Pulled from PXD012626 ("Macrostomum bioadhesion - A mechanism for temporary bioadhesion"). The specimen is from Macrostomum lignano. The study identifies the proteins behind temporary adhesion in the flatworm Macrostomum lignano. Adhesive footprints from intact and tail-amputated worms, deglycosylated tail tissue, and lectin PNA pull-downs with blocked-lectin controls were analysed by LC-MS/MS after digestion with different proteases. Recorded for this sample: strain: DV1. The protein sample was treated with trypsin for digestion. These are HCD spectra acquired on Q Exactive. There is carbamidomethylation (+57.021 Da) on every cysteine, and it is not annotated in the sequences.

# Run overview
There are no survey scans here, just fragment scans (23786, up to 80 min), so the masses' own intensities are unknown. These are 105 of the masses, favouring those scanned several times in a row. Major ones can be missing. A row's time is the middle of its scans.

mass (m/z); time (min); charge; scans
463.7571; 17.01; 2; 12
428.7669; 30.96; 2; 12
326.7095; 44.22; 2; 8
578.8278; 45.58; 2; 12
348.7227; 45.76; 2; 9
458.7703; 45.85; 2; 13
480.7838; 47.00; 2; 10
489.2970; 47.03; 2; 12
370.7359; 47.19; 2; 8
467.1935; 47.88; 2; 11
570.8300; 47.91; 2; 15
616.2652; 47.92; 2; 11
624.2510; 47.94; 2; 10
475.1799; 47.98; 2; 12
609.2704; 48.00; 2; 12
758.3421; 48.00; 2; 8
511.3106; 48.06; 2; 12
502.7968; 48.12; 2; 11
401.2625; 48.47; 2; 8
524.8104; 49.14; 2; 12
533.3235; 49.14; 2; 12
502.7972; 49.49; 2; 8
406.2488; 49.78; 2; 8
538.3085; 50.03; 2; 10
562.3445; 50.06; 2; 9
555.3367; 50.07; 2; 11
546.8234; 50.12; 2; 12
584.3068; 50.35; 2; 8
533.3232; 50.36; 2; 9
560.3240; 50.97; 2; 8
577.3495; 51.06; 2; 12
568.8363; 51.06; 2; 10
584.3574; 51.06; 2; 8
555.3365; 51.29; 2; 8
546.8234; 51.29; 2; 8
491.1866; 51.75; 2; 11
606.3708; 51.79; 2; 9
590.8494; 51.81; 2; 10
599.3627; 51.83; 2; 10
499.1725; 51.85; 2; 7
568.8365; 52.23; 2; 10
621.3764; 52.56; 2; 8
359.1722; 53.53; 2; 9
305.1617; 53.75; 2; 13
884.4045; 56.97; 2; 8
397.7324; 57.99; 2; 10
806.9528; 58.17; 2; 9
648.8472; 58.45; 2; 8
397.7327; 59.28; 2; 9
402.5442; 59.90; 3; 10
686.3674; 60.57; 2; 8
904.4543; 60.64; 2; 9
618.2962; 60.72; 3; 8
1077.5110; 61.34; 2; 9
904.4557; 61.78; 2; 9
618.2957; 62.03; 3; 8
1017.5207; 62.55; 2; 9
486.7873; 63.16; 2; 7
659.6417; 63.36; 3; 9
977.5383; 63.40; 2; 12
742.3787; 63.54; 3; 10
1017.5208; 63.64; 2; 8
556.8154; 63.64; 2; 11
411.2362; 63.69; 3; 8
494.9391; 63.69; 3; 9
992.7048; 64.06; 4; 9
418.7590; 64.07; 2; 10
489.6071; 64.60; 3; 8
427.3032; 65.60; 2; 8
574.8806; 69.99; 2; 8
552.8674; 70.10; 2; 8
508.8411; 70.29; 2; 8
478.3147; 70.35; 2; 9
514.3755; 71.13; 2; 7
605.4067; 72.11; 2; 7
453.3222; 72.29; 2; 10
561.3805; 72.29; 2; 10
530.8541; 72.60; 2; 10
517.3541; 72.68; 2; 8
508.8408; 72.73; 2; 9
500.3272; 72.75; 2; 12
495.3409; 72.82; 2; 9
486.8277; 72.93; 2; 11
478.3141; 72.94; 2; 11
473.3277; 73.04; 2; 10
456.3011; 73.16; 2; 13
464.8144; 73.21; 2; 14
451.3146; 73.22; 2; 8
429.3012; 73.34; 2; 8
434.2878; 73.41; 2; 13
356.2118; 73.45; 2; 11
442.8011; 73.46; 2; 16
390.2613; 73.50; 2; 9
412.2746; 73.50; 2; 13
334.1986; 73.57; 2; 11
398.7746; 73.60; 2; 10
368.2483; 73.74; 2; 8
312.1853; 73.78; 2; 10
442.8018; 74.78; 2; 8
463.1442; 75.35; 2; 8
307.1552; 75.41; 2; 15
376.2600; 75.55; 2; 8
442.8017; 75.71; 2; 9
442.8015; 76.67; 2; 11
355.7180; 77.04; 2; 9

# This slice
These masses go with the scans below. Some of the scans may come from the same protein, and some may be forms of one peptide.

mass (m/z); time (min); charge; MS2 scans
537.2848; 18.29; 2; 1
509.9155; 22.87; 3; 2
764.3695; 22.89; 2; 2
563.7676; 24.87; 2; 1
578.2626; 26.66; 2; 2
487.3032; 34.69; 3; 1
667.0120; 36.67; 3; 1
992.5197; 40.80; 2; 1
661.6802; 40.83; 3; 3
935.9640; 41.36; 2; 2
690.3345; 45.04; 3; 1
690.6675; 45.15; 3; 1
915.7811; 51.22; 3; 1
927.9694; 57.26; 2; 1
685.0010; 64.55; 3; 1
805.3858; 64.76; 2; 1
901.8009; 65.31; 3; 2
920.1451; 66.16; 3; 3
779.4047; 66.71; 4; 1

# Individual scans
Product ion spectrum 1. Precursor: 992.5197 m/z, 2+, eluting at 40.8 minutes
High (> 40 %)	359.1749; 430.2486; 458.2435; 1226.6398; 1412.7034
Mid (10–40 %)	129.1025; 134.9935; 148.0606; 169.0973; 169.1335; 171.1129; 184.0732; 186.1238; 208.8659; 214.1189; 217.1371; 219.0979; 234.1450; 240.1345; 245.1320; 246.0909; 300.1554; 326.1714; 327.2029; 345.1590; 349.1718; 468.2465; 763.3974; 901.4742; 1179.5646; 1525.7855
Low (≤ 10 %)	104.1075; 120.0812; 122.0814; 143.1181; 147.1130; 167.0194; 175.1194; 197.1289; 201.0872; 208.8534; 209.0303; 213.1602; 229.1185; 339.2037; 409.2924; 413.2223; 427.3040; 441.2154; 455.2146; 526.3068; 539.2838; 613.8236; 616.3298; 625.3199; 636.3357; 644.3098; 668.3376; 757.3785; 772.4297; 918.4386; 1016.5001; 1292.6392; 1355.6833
Top candidate: IMNVIGEPIDERGPIDSK selected as M+1
Posterior probability: 0.99
Runners-up: none close
Protein: Uncharacterized protein (BOX15_Mlig005713g3, A0A267ERG1)
Annotated peaks:
mz,ion
129.1025,y1-H2O
143.1181,int IG-CO
147.1130,y1
171.1129,int IG
186.1238,int NV-CO
213.1602,int VI
214.1189,int NV
217.1371,a2
229.1185,int ID
234.1450,y2
245.1320,b2
246.0909,int MN
300.1554,int IGE
326.1714,int PID
327.2029,int NVI
345.1590,int MNV
349.1718,y3
359.1749,b3
430.2486,a4
441.2154,b4-NH3
455.2146,int EPID
458.2435,b4
613.8236,y11 2+
616.3298,y6
668.3376,int PIDERG
763.3974,y14 2+
772.4297,y7
901.4742,y8
1016.5001,y9
1226.6398,y11
1355.6833,y12
1412.7034,y13
1525.7855,y14

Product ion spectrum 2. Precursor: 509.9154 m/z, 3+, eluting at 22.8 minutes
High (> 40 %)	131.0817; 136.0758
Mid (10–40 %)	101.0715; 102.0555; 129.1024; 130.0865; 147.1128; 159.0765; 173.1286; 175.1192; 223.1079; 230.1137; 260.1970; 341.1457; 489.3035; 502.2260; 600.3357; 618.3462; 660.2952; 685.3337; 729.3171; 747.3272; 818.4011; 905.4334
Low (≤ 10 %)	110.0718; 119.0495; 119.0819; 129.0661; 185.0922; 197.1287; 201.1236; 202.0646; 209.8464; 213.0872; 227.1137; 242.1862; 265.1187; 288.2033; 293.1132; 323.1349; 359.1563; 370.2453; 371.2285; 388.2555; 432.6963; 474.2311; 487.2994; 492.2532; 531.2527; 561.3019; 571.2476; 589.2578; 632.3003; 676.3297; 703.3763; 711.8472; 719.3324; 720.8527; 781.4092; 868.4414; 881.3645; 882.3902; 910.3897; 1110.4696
Top candidate: SASREESYETQIK
Posterior probability: 0.99
Runners-up: none close
Protein: Tropomyosin (A0A1I8HY95)
Annotated peaks:
mz,ion
101.0715,Imm-Q
102.0555,Imm-E
129.1024,y1-H2O
130.0865,y1-NH3
131.0817,a2
136.0758,Imm-Y
147.1128,y1
159.0765,b2
230.1137,int TQ
242.1862,y2-H2O
260.1970,y2
265.1187,int YE-CO
293.1132,int YE
341.1457,int ETQ-H2O
359.1563,int ETQ
370.2453,y3-H2O
371.2285,y3-NH3
388.2555,y3
489.3035,y4
502.2260,int SREE
531.2527,b5
600.3357,y5-H2O
618.3462,y5
632.3003,a6
660.2952,b6
676.3297,y11-H2O 2+
685.3337,y11 2+
711.8472,y12-H2O 2+
719.3324,a7
720.8527,y12 2+
729.3171,b7-H2O
747.3272,b7
781.4092,y6
868.4414,y7
882.3902,a8
910.3897,b8

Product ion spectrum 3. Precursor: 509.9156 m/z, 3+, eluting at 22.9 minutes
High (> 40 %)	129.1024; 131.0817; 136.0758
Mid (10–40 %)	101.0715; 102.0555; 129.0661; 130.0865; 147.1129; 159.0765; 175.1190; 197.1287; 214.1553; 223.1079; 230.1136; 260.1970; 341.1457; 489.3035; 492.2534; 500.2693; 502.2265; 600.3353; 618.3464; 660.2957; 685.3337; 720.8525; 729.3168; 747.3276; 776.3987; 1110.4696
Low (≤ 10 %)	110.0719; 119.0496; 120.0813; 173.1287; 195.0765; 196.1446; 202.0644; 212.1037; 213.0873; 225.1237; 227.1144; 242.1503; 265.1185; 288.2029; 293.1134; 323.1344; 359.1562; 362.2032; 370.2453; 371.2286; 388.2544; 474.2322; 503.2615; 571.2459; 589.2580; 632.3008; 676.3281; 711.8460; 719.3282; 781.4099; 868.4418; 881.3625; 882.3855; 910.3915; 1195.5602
The same precursor as scan 2 and at about the same time. The peaks in common include scan 2's y2, y3, y4, y5, y6, y7, y11 2+ and y12 2+.
Top candidate: SASREESYETQIK
Posterior probability: 0.99
Runners-up: none close
Protein: Tropomyosin (A0A1I8HY95)
Annotated peaks:
mz,ion
101.0715,Imm-Q
102.0555,Imm-E
129.1024,y1-H2O
130.0865,y1-NH3
131.0817,a2
136.0758,Imm-Y
147.1129,y1
159.0765,b2
212.1037,int TQ-H2O
214.1553,int QI-CO
230.1136,int TQ
242.1503,int QI
260.1970,y2
265.1185,int YE-CO
293.1134,int YE
341.1457,int ETQ-H2O
359.1562,int ETQ
370.2453,y3-H2O
371.2286,y3-NH3
388.2544,y3
489.3035,y4
502.2265,int SREE
600.3353,y5-H2O
618.3464,y5
632.3008,a6
660.2957,b6
676.3281,y11-H2O 2+
685.3337,y11 2+
711.8460,y12-H2O 2+
719.3282,a7
720.8525,y12 2+
729.3168,b7-H2O
747.3276,b7
781.4099,y6
868.4418,y7
910.3915,b8

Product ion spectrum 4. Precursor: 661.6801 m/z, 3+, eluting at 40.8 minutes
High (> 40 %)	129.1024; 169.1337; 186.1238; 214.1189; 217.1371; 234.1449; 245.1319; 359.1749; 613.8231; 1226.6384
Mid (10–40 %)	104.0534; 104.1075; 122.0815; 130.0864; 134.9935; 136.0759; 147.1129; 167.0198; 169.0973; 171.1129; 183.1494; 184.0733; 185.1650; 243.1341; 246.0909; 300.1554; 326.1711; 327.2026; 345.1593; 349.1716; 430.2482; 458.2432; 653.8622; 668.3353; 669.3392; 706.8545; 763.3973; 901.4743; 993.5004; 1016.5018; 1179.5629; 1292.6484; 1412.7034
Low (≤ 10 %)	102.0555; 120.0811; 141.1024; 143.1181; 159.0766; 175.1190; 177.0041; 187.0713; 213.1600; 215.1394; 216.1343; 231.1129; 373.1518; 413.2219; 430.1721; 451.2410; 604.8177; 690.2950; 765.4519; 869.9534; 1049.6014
Top candidate: IMNVIGEPIDERGPIDSK
Posterior probability: 0.99
Runners-up: none close
Protein: Uncharacterized protein (BOX15_Mlig005713g3, A0A267ERG1)
Annotated peaks:
mz,ion
102.0555,Imm-E
104.0534,Imm-M
129.1024,y1-H2O
130.0864,y1-NH3
143.1181,int IG-CO
147.1129,y1
159.0766,int GE-CO
171.1129,int IG
185.1650,int VI-CO
186.1238,int NV-CO
187.0713,int GE
213.1600,int VI
214.1189,int NV
216.1343,y2-H2O
217.1371,a2
234.1449,y2
245.1319,b2
246.0909,int MN
300.1554,y6-NH3 2+
326.1711,int PID
327.2026,int NVI
345.1593,int MNV
349.1716,y3
359.1749,b3
430.2482,a4
451.2410,y8 2+
458.2432,b4
604.8177,y11-H2O 2+
613.8231,y11 2+
668.3353,int PIDERG
669.3392,y12-H2O 2+
706.8545,y13 2+
763.3973,y14 2+
869.9534,y16 2+
901.4743,y8
1016.5018,y9
1226.6384,y11
1412.7034,y13

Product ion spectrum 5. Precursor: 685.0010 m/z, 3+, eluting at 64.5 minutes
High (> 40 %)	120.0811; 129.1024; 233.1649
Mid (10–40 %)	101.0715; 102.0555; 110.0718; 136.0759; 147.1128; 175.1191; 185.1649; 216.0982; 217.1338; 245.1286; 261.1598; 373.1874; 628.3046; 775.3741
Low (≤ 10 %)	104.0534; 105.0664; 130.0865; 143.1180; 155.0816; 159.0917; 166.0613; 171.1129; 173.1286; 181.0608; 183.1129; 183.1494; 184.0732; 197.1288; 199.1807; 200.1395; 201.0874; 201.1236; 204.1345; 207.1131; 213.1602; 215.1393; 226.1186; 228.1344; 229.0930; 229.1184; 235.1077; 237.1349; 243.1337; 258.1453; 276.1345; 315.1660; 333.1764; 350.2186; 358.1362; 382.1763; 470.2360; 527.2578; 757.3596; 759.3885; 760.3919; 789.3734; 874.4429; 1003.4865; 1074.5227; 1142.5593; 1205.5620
Top candidate: FLSQPFQMAEVFTGHEGK
Posterior probability: 0.99
Runners-up: none close
Protein: Uncharacterized protein (BOX15_Mlig005713g3, A0A267ERG1)
Annotated peaks:
mz,ion
101.0715,Imm-Q
102.0555,Imm-E
104.0534,Imm-M
110.0718,Imm-H
120.0811,Imm-F
129.1024,y1-H2O
130.0865,y1-NH3
147.1128,y1
173.1286,int LS-CO
183.1129,int LS-H2O
201.0874,int AE
201.1236,int LS
204.1345,y2
216.0982,int SQ
217.1338,int PF-CO
226.1186,int QP
229.1184,int EV
233.1649,a2
245.1286,int PF
261.1598,b2
276.1345,int FQ
315.1660,y3-H2O
333.1764,y3
373.1874,int QPF
470.2360,y4
527.2578,y5
628.3046,y6
757.3596,y7-H2O
775.3741,y7
789.3734,y14 2+
874.4429,y8
1003.4865,y9
1074.5227,y10
1205.5620,y11

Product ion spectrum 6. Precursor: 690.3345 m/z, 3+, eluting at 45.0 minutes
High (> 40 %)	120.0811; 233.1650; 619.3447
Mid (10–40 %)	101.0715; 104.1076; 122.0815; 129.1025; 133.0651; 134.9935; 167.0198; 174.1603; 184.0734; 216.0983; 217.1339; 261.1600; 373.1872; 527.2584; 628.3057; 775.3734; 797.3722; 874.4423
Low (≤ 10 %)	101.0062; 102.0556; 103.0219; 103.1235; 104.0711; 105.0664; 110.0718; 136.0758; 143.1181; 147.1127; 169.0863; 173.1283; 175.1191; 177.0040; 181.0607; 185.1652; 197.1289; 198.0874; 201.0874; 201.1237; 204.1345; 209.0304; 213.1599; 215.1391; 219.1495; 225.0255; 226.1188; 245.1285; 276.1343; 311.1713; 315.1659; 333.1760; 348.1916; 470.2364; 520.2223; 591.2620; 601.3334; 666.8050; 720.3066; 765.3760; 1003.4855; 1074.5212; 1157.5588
Against scan 5, the neutral mass is about 16.00 Da heavier. Recurring here: scan 5's y3, y4, y5, y6, y7, y8, y9 and y10. Shifted by that mass, divided by the ion's charge: that scan's y14 2+ to 797.3722.
Top candidate: FLSQPFQM(ox)AEVFTGHEGK
Posterior probability: 0.99
Runners-up: none close
Protein: Uncharacterized protein (BOX15_Mlig005713g3, A0A267ERG1)
Annotated peaks:
mz,ion
101.0715,Imm-Q
102.0556,Imm-E
110.0718,Imm-H
120.0811,Imm-F
129.1025,y1-H2O
147.1127,y1
173.1283,int LS-CO
198.0874,int SQ-H2O
201.0874,int AE
201.1237,int LS
204.1345,y2
216.0983,int SQ
217.1339,int PF-CO
226.1188,int QP
233.1650,a2
245.1285,int PF
261.1600,b2
276.1343,int FQ
315.1659,y3-H2O
333.1760,y3
348.1916,b3
373.1872,int QPF
470.2364,y4
520.2223,int PFQM(ox)
527.2584,y5
591.2620,int PFQM(ox)A
628.3057,y6
666.8050,y12-NH3 2+
720.3066,int PFQM(ox)AE
765.3760,y14-CH4SO 2+
775.3734,y7
797.3722,y14 2+
874.4423,y8
1003.4855,y9
1074.5212,y10
1157.5588,y11-CH4SO

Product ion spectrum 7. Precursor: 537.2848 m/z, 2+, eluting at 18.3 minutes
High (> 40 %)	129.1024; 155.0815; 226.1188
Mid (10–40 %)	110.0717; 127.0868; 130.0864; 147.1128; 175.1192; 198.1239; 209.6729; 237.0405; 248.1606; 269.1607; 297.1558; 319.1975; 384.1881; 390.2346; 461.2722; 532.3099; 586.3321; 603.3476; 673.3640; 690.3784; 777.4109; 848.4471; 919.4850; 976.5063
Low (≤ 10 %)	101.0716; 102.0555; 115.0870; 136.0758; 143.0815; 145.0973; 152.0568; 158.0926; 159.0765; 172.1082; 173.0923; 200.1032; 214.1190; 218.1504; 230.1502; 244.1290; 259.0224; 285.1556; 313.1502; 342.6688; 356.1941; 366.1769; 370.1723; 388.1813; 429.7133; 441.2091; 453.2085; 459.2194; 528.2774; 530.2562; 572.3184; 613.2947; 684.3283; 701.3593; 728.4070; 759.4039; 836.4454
Top candidate: PGAASSAAAAATK
Posterior probability: 0.99
Runners-up: none close
Protein: Uncharacterized protein (BOX15_Mlig005713g3, A0A267ERG1)
Annotated peaks:
mz,ion
115.0870,int AA-CO
127.0868,a2
129.1024,y1-H2O
130.0864,y1-NH3
143.0815,int AA
145.0973,int AT-CO
147.1128,y1
155.0815,b2
159.0765,int AS
173.0923,int AT
198.1239,a3
200.1032,int GAA
214.1190,int AAA
226.1188,b3
230.1502,y2-H2O
244.1290,int AAT
248.1606,y2
269.1607,a4
285.1556,int AAAA
297.1558,b4
319.1975,y3
356.1941,a5
366.1769,b5-H2O
384.1881,b5
390.2346,y4
453.2085,b6-H2O
461.2722,y5
528.2774,p-H2O 2+
532.3099,y6
603.3476,y7
613.2947,b8
684.3283,b9
690.3784,y8
759.4039,y9-H2O
777.4109,y9
848.4471,y10
919.4850,y11
976.5063,y12

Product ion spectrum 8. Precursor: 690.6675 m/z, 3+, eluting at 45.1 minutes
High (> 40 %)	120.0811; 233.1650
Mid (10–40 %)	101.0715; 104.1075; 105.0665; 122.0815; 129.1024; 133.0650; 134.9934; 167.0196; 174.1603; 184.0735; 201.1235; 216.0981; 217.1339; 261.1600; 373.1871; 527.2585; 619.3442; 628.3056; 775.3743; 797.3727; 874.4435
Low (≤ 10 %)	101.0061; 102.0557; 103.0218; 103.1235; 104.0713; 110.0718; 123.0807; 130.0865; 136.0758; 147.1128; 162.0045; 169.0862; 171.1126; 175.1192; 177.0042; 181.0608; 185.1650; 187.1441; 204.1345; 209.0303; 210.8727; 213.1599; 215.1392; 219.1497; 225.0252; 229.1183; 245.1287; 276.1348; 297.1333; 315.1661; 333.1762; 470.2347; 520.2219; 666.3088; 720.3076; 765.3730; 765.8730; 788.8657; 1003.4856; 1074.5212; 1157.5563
Top candidate: FLSQPFQM(ox)AEVFTGHEGK selected as M+1
Posterior probability: 0.90
Runners-up: FLSQP(ox)FQMAEVFTGHEGK selected as M+1 - 0.05
Positional isomers that this scan does not fully resolve.
Protein: Uncharacterized protein (BOX15_Mlig005713g3, A0A267ERG1)
Annotated peaks (first sequence):
mz,ion
101.0715,Imm-Q
102.0557,Imm-E
110.0718,Imm-H
120.0811,Imm-F
129.1024,y1-H2O
130.0865,y1-NH3
147.1128,y1
201.1235,int LS
204.1345,y2
216.0981,int SQ
217.1339,int PF-CO
229.1183,int EV
233.1650,a2
245.1287,int PF
261.1600,b2
276.1348,int FQ
315.1661,y3-H2O
333.1762,y3
373.1871,int QPF
470.2347,y4
520.2219,int PFQM(ox)
527.2585,y5
628.3056,y6
666.3088,y12-H2O 2+
720.3076,int PFQM(ox)AE
765.3730,y14-CH4SO 2+
765.8730,y14-CH4SO 2+ M+1
775.3743,y7
788.8657,y14-NH3 2+
797.3727,y14 2+
874.4435,y8
1003.4856,y9
1074.5212,y10
1157.5563,y11-CH4SO

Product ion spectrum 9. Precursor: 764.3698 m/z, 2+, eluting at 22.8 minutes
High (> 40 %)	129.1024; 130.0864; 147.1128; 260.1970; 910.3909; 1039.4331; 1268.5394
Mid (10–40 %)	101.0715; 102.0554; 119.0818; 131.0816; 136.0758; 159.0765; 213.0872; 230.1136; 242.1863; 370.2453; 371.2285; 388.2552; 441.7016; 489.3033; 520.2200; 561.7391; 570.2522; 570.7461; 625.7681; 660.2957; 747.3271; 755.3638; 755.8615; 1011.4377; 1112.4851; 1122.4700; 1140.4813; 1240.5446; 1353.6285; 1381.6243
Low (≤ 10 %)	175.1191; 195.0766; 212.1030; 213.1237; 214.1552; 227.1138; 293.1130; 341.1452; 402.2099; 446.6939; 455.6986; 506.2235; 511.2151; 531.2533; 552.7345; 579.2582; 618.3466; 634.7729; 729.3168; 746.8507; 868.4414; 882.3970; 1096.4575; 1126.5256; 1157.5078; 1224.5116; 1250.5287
Same neutral mass as scan 3, in a different charge state and at about the same time. The peaks in common include that scan's b7, b8, y1, y2, y3, y4, y5 and y7.
Top candidate: SASREESYETQIK
Posterior probability: 0.99
Runners-up: none close
Protein: Tropomyosin (A0A1I8HY95)
Annotated peaks:
mz,ion
101.0715,Imm-Q
102.0554,Imm-E
129.1024,y1-H2O
130.0864,y1-NH3
131.0816,a2
136.0758,Imm-Y
147.1128,y1
159.0765,b2
212.1030,int TQ-H2O
230.1136,int TQ
242.1863,y2-H2O
260.1970,y2
293.1130,int YE
370.2453,y3-H2O
371.2285,y3-NH3
388.2552,y3
402.2099,b4
446.6939,b8-H2O 2+
455.6986,b8 2+
489.3033,y4
511.2151,b9-H2O 2+
520.2200,b9 2+
531.2533,b5
561.7391,b10-H2O 2+
570.7461,b10 2+
618.3466,y5
625.7681,b11-H2O 2+
634.7729,b11 2+
660.2957,b6
729.3168,b7-H2O
747.3271,b7
755.3638,p-H2O 2+
755.8615,p-NH3 2+
868.4414,y7
882.3970,a8
910.3909,b8
1011.4377,a9
1039.4331,b9
1112.4851,a10
1122.4700,b10-H2O
1126.5256,y9
1140.4813,b10
1240.5446,a11
1250.5287,b11-H2O
1268.5394,b11
1353.6285,a12
1381.6243,b12

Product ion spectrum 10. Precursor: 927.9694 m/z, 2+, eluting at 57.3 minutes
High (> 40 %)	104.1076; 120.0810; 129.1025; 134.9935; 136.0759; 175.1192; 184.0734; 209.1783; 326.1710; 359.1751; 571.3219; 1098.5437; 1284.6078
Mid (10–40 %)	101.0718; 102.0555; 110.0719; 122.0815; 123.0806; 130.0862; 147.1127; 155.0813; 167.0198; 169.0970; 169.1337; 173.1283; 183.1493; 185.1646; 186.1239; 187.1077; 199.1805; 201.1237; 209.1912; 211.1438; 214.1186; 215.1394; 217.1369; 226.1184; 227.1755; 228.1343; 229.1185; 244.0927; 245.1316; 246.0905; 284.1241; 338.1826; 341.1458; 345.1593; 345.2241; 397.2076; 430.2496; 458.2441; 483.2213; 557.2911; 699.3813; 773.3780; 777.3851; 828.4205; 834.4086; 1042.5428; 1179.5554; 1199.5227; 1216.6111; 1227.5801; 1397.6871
Against scan 4, this peptide measures about 128.09 Da lighter. Recurring here: that scan's b2, b3 and b4. Moved by the same mass: that scan's y8 to 773.3780 (y7 here), y11 to 1098.5437 (y10 here), y13 to 1284.6078 (y12 here).
Top candidate: IMNVIGEPIDERGPIDS
Posterior probability: 0.90
Runners-up: none close
Protein: Uncharacterized protein (BOX15_Mlig005713g3, A0A267ERG1)
Annotated peaks:
mz,ion
102.0555,Imm-E
217.1369,a2
245.1316,b2
284.1241,int GEP
326.1710,int PID
345.1593,int MNV
359.1751,b3
397.2076,int IGEP
430.2496,a4
458.2441,b4
571.3219,b5
773.3780,y7
1098.5437,y10
1227.5801,y11
1284.6078,y12
1397.6871,y13

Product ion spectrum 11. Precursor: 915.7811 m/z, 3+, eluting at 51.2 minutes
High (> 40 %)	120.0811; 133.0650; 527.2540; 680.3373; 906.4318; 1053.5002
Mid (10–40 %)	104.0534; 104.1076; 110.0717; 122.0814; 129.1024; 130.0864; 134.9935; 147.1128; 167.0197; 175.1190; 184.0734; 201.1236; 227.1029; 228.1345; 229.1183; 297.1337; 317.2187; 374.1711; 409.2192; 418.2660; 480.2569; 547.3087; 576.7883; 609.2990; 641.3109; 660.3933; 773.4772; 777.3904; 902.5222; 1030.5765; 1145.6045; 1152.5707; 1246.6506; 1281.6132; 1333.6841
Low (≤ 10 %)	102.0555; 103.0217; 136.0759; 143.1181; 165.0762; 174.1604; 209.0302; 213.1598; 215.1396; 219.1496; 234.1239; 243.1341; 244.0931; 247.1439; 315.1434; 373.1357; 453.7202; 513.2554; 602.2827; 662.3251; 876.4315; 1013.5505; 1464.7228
Top candidate: ASIHAEAPEFVEMSTDQEILETGIK
Posterior probability: 0.99
Runners-up: none close
Protein: Uncharacterized protein (BOX15_Mlig005713g3, A0A267ERG1)
Annotated peaks:
mz,ion
102.0555,Imm-E
104.0534,Imm-M
110.0717,Imm-H
120.0811,Imm-F
129.1024,y1-H2O
130.0864,y1-NH3
147.1128,y1
201.1236,y4-NH3 2+
215.1396,int EI-CO
219.1496,int FV-CO
227.1029,int PE
229.1183,int VE
243.1341,int EI
244.0931,int DQ
247.1439,int FV
317.2187,y3
373.1357,int DQE
374.1711,int PEF
409.2192,b4
418.2660,y4
453.7202,b9 2+
480.2569,b5
527.2540,b10 2+
547.3087,y5
576.7883,b11 2+
602.2827,int PEFVE
609.2990,b6
641.3109,b12 2+
660.3933,y6
662.3251,b7-H2O
680.3373,b7
773.4772,y7
777.3904,b8
902.5222,y8
906.4318,b9
1013.5505,y9-NH3
1030.5765,y9
1053.5002,b10
1145.6045,y10
1152.5707,b11
1246.6506,y11
1281.6132,b12
1333.6841,y12
1464.7228,y13

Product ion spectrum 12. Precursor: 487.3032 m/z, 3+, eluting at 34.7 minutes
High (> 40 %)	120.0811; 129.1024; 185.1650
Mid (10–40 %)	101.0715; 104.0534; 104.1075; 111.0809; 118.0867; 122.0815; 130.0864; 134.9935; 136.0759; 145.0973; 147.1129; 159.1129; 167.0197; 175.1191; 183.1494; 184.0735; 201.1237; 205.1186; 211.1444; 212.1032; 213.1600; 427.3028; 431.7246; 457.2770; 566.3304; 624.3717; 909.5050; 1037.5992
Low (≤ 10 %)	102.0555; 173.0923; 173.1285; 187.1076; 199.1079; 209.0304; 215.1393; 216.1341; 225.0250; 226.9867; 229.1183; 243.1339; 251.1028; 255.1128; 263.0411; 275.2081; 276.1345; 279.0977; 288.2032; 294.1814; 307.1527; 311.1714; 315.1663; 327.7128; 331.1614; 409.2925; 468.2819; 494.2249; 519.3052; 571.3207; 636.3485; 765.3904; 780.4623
Top candidate: LVPLKETISGFKK
Posterior probability: 0.99
Runners-up: none close
Protein: a variant or close relative of Uncharacterized protein (BOX15_Mlig005713g3, A0A267ERG1)
Annotated peaks:
mz,ion
102.0555,Imm-E
120.0811,Imm-F
129.1024,y1-H2O
130.0864,y1-NH3
147.1129,y1
185.1650,a2
213.1600,b2
275.2081,y2
468.2819,int PLKE
519.3052,y9 2+
566.3304,y5
624.3717,y11 2+
780.4623,y7
909.5050,y8
1037.5992,y9

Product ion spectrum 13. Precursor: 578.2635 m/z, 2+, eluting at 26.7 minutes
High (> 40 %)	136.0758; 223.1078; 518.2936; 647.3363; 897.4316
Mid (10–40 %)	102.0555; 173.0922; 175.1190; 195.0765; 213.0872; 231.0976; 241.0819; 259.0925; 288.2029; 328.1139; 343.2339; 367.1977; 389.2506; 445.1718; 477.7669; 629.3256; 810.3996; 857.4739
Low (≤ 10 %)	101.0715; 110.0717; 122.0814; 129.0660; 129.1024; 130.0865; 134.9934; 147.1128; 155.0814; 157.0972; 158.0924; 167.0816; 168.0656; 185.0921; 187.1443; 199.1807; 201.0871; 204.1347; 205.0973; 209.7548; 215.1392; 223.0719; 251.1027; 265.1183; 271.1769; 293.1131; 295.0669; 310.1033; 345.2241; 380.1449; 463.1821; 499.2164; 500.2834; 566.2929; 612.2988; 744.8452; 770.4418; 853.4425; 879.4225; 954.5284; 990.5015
Top candidate: EESYEETIR
Posterior probability: 0.99
Runners-up: none close
Protein: Tropomyosin (A0A1I8HY95)
Annotated peaks:
mz,ion
102.0555,a1
136.0758,Imm-Y
158.0924,y1-NH3
175.1190,y1
187.1443,int TI-CO
215.1392,int TI
223.1078,int SY-CO
231.0976,a2
241.0819,b2-H2O
251.1027,int SY
259.0925,b2
265.1183,int YE-CO
271.1769,y2-NH3
288.2029,y2
293.1131,int YE
328.1139,b3-H2O
380.1449,int ESY
389.2506,y3
500.2834,y4-H2O
518.2936,y4
629.3256,y5-H2O
647.3363,y5
810.3996,y6
879.4225,y7-H2O
897.4316,y7
Likely also present: AEPSGQELPVK (2+, m/z 577.81): y1 147.1128, b2 201.0871, y3 343.2339, y7 770.4418, y8 857.4739, y9 954.5284

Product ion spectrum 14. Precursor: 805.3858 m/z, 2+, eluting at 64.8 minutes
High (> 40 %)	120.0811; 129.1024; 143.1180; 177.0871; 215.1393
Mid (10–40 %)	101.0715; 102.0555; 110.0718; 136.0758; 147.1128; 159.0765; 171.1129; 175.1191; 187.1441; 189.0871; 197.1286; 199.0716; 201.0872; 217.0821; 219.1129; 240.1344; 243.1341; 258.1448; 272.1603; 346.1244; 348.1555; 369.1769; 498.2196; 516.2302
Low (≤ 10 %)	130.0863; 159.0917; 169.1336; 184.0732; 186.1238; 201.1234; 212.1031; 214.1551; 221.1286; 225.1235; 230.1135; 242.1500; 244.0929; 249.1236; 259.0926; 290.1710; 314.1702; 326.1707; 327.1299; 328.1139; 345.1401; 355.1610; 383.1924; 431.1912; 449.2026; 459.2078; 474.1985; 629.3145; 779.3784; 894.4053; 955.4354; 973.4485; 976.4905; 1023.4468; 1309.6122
Top candidate: GISEELDQTFAELTG
Posterior probability: 0.99
Runners-up: none close
Protein: Tropomyosin (A0A1I8HY95)
Annotated peaks:
mz,ion
101.0715,Imm-Q
102.0555,Imm-E
120.0811,Imm-F
143.1180,a2
159.0765,y2-H2O
171.1129,b2
177.0871,y2
240.1344,b3-H2O
258.1448,b3
272.1603,y3-H2O
290.1710,y3
314.1702,int AEL
327.1299,int DQT-H2O
328.1139,int SEE-H2O
345.1401,int DQT
346.1244,int SEE
348.1555,int FAE
369.1769,b4-H2O
449.2026,int TFAE
459.2078,int ISEE
498.2196,b5-H2O
516.2302,b5
629.3145,b6
955.4354,b9-H2O
973.4485,b9

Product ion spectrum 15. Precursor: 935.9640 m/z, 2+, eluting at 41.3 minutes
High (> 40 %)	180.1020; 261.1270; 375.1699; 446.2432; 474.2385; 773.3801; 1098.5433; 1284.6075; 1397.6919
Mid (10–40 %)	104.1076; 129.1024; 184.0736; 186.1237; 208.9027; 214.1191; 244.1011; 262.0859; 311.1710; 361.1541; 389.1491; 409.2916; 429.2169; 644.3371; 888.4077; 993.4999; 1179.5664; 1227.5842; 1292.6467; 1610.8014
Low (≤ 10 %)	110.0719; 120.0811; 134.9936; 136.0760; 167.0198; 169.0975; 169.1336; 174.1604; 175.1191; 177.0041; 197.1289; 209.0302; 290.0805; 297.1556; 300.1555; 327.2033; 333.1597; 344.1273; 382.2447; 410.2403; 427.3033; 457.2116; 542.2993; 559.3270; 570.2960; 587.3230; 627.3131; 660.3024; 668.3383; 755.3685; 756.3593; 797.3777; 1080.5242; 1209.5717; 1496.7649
Relative to scan 10, this peptide measures about 15.99 Da heavier. The peaks in common include that scan's y12 and y13. Shifted by that mass: scan 10's b2 to 261.1270, b3 to 375.1699, b4 to 474.2385, b5 to 587.3230.
Top candidate: IM(ox)NVIGEPIDERGPIDS
Posterior probability: 0.99
Runners-up: none close
Protein: Uncharacterized protein (BOX15_Mlig005713g3, A0A267ERG1)
Annotated peaks:
mz,ion
186.1237,int NV-CO
197.1289,b2-CH4SO
214.1191,int NV
261.1270,b2
262.0859,int M(ox)N
300.1555,int IGE
311.1710,b3-CH4SO
327.2033,int NVI
361.1541,int M(ox)NV
375.1699,b3
410.2403,b4-CH4SO
446.2432,a4
457.2116,b4-NH3
474.2385,b4
559.3270,a5
570.2960,b5-NH3
587.3230,b5
627.3131,b6-NH3
668.3383,int PIDERG
756.3593,b7-NH3
773.3801,b7
888.4077,y8
1098.5433,b10
1227.5842,b11
1284.6075,y12
1397.6919,y13
1496.7649,y14
1610.8014,y15

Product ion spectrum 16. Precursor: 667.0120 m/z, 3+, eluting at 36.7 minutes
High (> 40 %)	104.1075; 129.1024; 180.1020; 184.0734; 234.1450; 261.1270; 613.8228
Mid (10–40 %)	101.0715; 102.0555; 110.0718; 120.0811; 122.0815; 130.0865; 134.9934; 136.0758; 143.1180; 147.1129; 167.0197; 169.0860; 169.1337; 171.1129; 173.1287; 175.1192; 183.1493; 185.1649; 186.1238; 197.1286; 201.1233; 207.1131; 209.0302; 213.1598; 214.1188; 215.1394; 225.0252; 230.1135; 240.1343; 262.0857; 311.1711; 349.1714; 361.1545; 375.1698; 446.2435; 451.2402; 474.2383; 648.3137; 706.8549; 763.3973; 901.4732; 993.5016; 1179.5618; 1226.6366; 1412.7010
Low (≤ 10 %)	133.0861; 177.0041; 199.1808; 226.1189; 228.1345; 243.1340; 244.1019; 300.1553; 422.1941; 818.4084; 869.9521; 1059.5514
Relative to scan 4, this peptide measures about 16.00 Da heavier. Shared peaks include scan 4's y8, y8 2+, y11, y11 2+, y13, y13 2+, y14 2+ and y16 2+. Moved by the same mass: scan 4's b2 to 261.1270, b3 to 375.1698, b4 to 474.2383.
Top candidate: IM(ox)NVIGEPIDERGPIDSK
Posterior probability: 0.99
Runners-up: none close
Protein: Uncharacterized protein (BOX15_Mlig005713g3, A0A267ERG1)
Annotated peaks:
mz,ion
102.0555,Imm-E
129.1024,y1-H2O
130.0865,y1-NH3
147.1129,y1
197.1286,b2-CH4SO
234.1450,y2
261.1270,b2
300.1553,y6-NH3 2+
311.1711,b3-CH4SO
349.1714,y3
361.1545,int M(ox)NV
375.1698,b3
446.2435,a4
451.2402,y8 2+
474.2383,b4
613.8228,y11 2+
706.8549,y13 2+
763.3973,y14 2+
869.9521,y16 2+
901.4732,y8
1226.6366,y11
1412.7010,y13

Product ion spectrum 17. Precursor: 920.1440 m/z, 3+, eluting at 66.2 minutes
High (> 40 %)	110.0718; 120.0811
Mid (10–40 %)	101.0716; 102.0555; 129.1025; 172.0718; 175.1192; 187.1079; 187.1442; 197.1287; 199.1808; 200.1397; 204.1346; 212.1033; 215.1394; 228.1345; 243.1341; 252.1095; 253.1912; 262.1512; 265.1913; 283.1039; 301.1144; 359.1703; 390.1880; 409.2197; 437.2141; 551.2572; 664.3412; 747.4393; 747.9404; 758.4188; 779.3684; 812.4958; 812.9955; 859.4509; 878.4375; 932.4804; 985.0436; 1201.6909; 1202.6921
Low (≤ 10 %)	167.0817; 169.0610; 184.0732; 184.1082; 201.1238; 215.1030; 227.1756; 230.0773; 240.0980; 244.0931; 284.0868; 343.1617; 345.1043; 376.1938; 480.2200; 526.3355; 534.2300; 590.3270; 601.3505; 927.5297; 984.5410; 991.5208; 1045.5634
Top candidate: ILSGELDHLPEVAFFMVGGIEEAVGK selected as M+1
Posterior probability: 0.30
Runners-up: none of these - 0.70
Protein: Uncharacterized protein (BOX15_Mlig005713g3, A0A267ERG1), if the peptide is right
Annotated peaks:
mz,ion
102.0555,Imm-E
110.0718,Imm-H
120.0811,Imm-F
129.1025,y1-H2O
187.1079,y2-NH3
199.1808,a2
204.1346,y2
227.1756,b2
228.1345,int GGI
859.4509,y9

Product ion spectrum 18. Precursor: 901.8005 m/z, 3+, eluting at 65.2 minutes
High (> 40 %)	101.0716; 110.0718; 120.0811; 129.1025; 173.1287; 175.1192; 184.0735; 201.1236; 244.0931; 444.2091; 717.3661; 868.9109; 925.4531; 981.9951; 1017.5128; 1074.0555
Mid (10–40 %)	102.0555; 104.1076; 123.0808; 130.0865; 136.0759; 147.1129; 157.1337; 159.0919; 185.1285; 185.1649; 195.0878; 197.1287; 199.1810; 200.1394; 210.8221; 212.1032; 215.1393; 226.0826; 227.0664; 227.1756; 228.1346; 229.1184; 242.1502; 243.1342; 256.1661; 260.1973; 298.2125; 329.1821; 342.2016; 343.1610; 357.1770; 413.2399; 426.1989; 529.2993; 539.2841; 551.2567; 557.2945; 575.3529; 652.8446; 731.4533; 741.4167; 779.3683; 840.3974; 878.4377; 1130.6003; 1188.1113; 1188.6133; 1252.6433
Top candidate: SLQDIIAILGMDELSEEDRLTVSR
Posterior probability: 0.99
Runners-up: none close
Protein: Uncharacterized protein (BOX15_Mlig005713g3, A0A267ERG1)
Annotated peaks:
mz,ion
101.0716,Imm-Q
102.0555,Imm-E
157.1337,int IA-CO
173.1287,a2
175.1192,y1
185.1285,int IA
197.1287,int LT-H2O
199.1810,int II-CO
201.1236,b2
215.1393,int LT
227.1756,int II
229.1184,int DI
242.1502,int LQ
243.1342,int EL
244.0931,int QD
298.2125,int IIA
329.1821,b3
342.2016,int DII
357.1770,int LQD
413.2399,int DIIA
426.1989,b4-H2O
444.2091,b4
529.2993,a5
539.2841,b5-H2O
557.2945,b5
575.3529,y5
652.8446,y11 2+
717.3661,y12 2+
731.4533,y6
741.4167,b7
840.3974,y14 2+
868.9109,y15 2+
925.4531,y16 2+
981.9951,y17 2+
1017.5128,y18 2+
1074.0555,y19 2+
1130.6003,y20 2+
1188.1113,y21 2+
1188.6133,y21 2+ M+1

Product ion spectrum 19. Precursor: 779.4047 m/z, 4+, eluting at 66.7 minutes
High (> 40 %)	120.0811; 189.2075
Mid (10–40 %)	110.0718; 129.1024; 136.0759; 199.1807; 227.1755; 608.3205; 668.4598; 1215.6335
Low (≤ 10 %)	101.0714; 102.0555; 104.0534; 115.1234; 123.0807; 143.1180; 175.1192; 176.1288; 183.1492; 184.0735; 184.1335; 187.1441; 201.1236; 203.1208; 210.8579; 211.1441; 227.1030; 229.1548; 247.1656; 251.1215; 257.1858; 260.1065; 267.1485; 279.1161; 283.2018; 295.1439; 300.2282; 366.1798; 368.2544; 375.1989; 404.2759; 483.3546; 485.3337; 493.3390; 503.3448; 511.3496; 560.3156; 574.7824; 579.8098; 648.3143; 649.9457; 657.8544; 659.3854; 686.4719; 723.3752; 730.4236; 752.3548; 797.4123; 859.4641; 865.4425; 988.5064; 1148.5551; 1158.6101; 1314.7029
Top candidate: ILSGELDHLPEVAFFMVGGIEEAVGKAER selected as M+1
Posterior probability: 0.90
Runners-up: none close
Protein: Uncharacterized protein (BOX15_Mlig005713g3, A0A267ERG1)
Annotated peaks:
mz,ion
102.0555,Imm-E
104.0534,Imm-M
110.0718,Imm-H
120.0811,Imm-F
175.1192,y1
199.1807,a2
227.1755,b2
366.1798,int LDH
375.1989,y3
560.3156,y5
579.8098,y11 2+
608.3205,y12 2+
657.8544,y13 2+
659.3854,y6
723.3752,y14 2+
730.4236,y7
859.4641,y8
865.4425,b8
988.5064,y9
1158.6101,y11
1215.6335,y12
1314.7029,y13

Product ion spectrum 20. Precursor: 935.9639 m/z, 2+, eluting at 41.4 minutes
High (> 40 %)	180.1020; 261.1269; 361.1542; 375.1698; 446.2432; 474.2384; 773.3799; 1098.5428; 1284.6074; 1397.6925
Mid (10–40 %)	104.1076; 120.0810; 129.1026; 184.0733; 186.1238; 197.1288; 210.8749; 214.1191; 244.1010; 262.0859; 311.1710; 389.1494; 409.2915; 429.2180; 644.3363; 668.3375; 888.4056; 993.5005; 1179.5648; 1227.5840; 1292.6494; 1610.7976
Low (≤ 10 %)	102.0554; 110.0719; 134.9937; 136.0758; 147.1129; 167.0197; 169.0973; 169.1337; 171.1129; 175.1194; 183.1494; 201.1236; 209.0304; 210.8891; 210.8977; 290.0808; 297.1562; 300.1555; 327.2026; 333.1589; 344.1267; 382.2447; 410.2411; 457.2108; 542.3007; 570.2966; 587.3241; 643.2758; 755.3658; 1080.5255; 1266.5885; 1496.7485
Same precursor as scan 15 and at about the same time. Shared peaks include that scan's b7, b10, b11, y8, y12, y13, y14 and y15.
Top candidate: IM(ox)NVIGEPIDERGPIDS
Posterior probability: 0.99
Runners-up: none close
Protein: Uncharacterized protein (BOX15_Mlig005713g3, A0A267ERG1)
Annotated peaks:
mz,ion
102.0554,Imm-E
171.1129,int IG
186.1238,int NV-CO
197.1288,b2-CH4SO
214.1191,int NV
261.1269,b2
262.0859,int M(ox)N
300.1555,int IGE
311.1710,b3-CH4SO
327.2026,int NVI
361.1542,int M(ox)NV
375.1698,b3
410.2411,b4-CH4SO
446.2432,a4
457.2108,b4-NH3
474.2384,b4
570.2966,b5-NH3
587.3241,b5
644.3363,b6
668.3375,int PIDERG
755.3658,b7-H2O
773.3799,b7
888.4056,y8
1080.5255,b10-H2O
1098.5428,b10
1227.5840,b11
1266.5885,y12-H2O
1284.6074,y12
1397.6925,y13
1496.7485,y14
1610.7976,y15

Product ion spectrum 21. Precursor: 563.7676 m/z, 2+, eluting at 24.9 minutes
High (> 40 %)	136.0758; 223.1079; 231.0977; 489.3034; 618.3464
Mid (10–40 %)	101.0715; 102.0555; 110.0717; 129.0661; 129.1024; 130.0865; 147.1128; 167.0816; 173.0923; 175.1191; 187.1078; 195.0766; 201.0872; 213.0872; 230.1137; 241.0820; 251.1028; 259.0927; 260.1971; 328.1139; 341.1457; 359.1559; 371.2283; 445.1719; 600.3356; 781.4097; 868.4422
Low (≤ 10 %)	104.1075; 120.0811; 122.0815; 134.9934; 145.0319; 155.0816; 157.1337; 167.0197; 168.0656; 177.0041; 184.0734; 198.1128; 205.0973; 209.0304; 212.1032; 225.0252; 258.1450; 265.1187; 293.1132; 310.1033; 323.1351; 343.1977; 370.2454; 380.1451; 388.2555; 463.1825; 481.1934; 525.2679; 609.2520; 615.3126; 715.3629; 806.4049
Compared with scan 2, the neutral mass is about 401.20 Da lighter. The peaks in common include that scan's y1, y2, y3, y4, y5, y6 and y7. Moved by the same mass: that scan's b6 to 259.0927 (b2 here).
Top candidate: EESYETQIK
Posterior probability: 0.99
Runners-up: none close
Protein: Tropomyosin (A0A1I8HY95)
Annotated peaks:
mz,ion
101.0715,Imm-Q
102.0555,a1
129.1024,y1-H2O
130.0865,y1-NH3
136.0758,Imm-Y
147.1128,y1
212.1032,int TQ-H2O
223.1079,int SY-CO
230.1137,int TQ
231.0977,a2
241.0820,b2-H2O
251.1028,int SY
259.0927,b2
260.1971,y2
265.1187,int YE-CO
293.1132,int YE
328.1139,b3-H2O
341.1457,int ETQ-H2O
343.1977,int TQI
359.1559,int ETQ
370.2454,y3-H2O
371.2283,y3-NH3
380.1451,int ESY
388.2555,y3
481.1934,int SYET
489.3034,y4
600.3356,y5-H2O
618.3464,y5
781.4097,y6
868.4422,y7

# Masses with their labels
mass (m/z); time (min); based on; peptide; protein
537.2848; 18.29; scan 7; PGAASSAAAAATK; Uncharacterized protein (A0A267ERG1)
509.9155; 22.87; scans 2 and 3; SASREESYETQIK; Tropomyosin (A0A1I8HY95)
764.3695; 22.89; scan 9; SASREESYETQIK; Tropomyosin (A0A1I8HY95)
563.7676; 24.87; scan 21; EESYETQIK; Tropomyosin (A0A1I8HY95)
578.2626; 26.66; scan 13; EESYEETIR; Tropomyosin (A0A1I8HY95)
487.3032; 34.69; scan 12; LVPLKETISGFKK; a variant or close relative of Uncharacterized protein (A0A267ERG1)
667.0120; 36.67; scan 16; IM(ox)NVIGEPIDERGPIDSK; Uncharacterized protein (A0A267ERG1)
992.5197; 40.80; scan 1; IMNVIGEPIDERGPIDSK selected as M+1; Uncharacterized protein (A0A267ERG1)
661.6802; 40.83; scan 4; IMNVIGEPIDERGPIDSK; Uncharacterized protein (A0A267ERG1)
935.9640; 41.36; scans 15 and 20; IM(ox)NVIGEPIDERGPIDS; Uncharacterized protein (A0A267ERG1)
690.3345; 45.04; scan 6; FLSQPFQM(ox)AEVFTGHEGK; Uncharacterized protein (A0A267ERG1)
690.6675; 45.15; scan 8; FLSQPFQM(ox)AEVFTGHEGK selected as M+1 (site uncertain); Uncharacterized protein (A0A267ERG1)
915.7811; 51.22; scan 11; ASIHAEAPEFVEMSTDQEILETGIK; Uncharacterized protein (A0A267ERG1)
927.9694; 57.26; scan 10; IMNVIGEPIDERGPIDS; Uncharacterized protein (A0A267ERG1)
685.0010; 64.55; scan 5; FLSQPFQMAEVFTGHEGK; Uncharacterized protein (A0A267ERG1)
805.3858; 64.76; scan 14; GISEELDQTFAELTG; Tropomyosin (A0A1I8HY95)
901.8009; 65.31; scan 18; SLQDIIAILGMDELSEEDRLTVSR; Uncharacterized protein (A0A267ERG1)
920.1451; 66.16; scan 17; ILSGELDHLPEVAFFMVGGIEEAVGK selected as M+1 (only a guess); Uncharacterized protein (A0A267ERG1), if the peptide is right
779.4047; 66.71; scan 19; ILSGELDHLPEVAFFMVGGIEEAVGKAER selected as M+1; Uncharacterized protein (A0A267ERG1)

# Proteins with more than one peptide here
- Scans 1, 4, 5, 6, 7, 8, 10, 11, 12, 15, 16, 18, 19 and 20: 8 peptides of Uncharacterized protein (BOX15_Mlig005713g3, A0A267ERG1) or of its close relatives. Scan 17 may belong here too.
- Scans 2, 3, 9, 13, 14 and 21: 4 peptides of Tropomyosin (A0A1I8HY95). These scans cover residues 254-262, 271-283 and 379-393 of its 394 residues.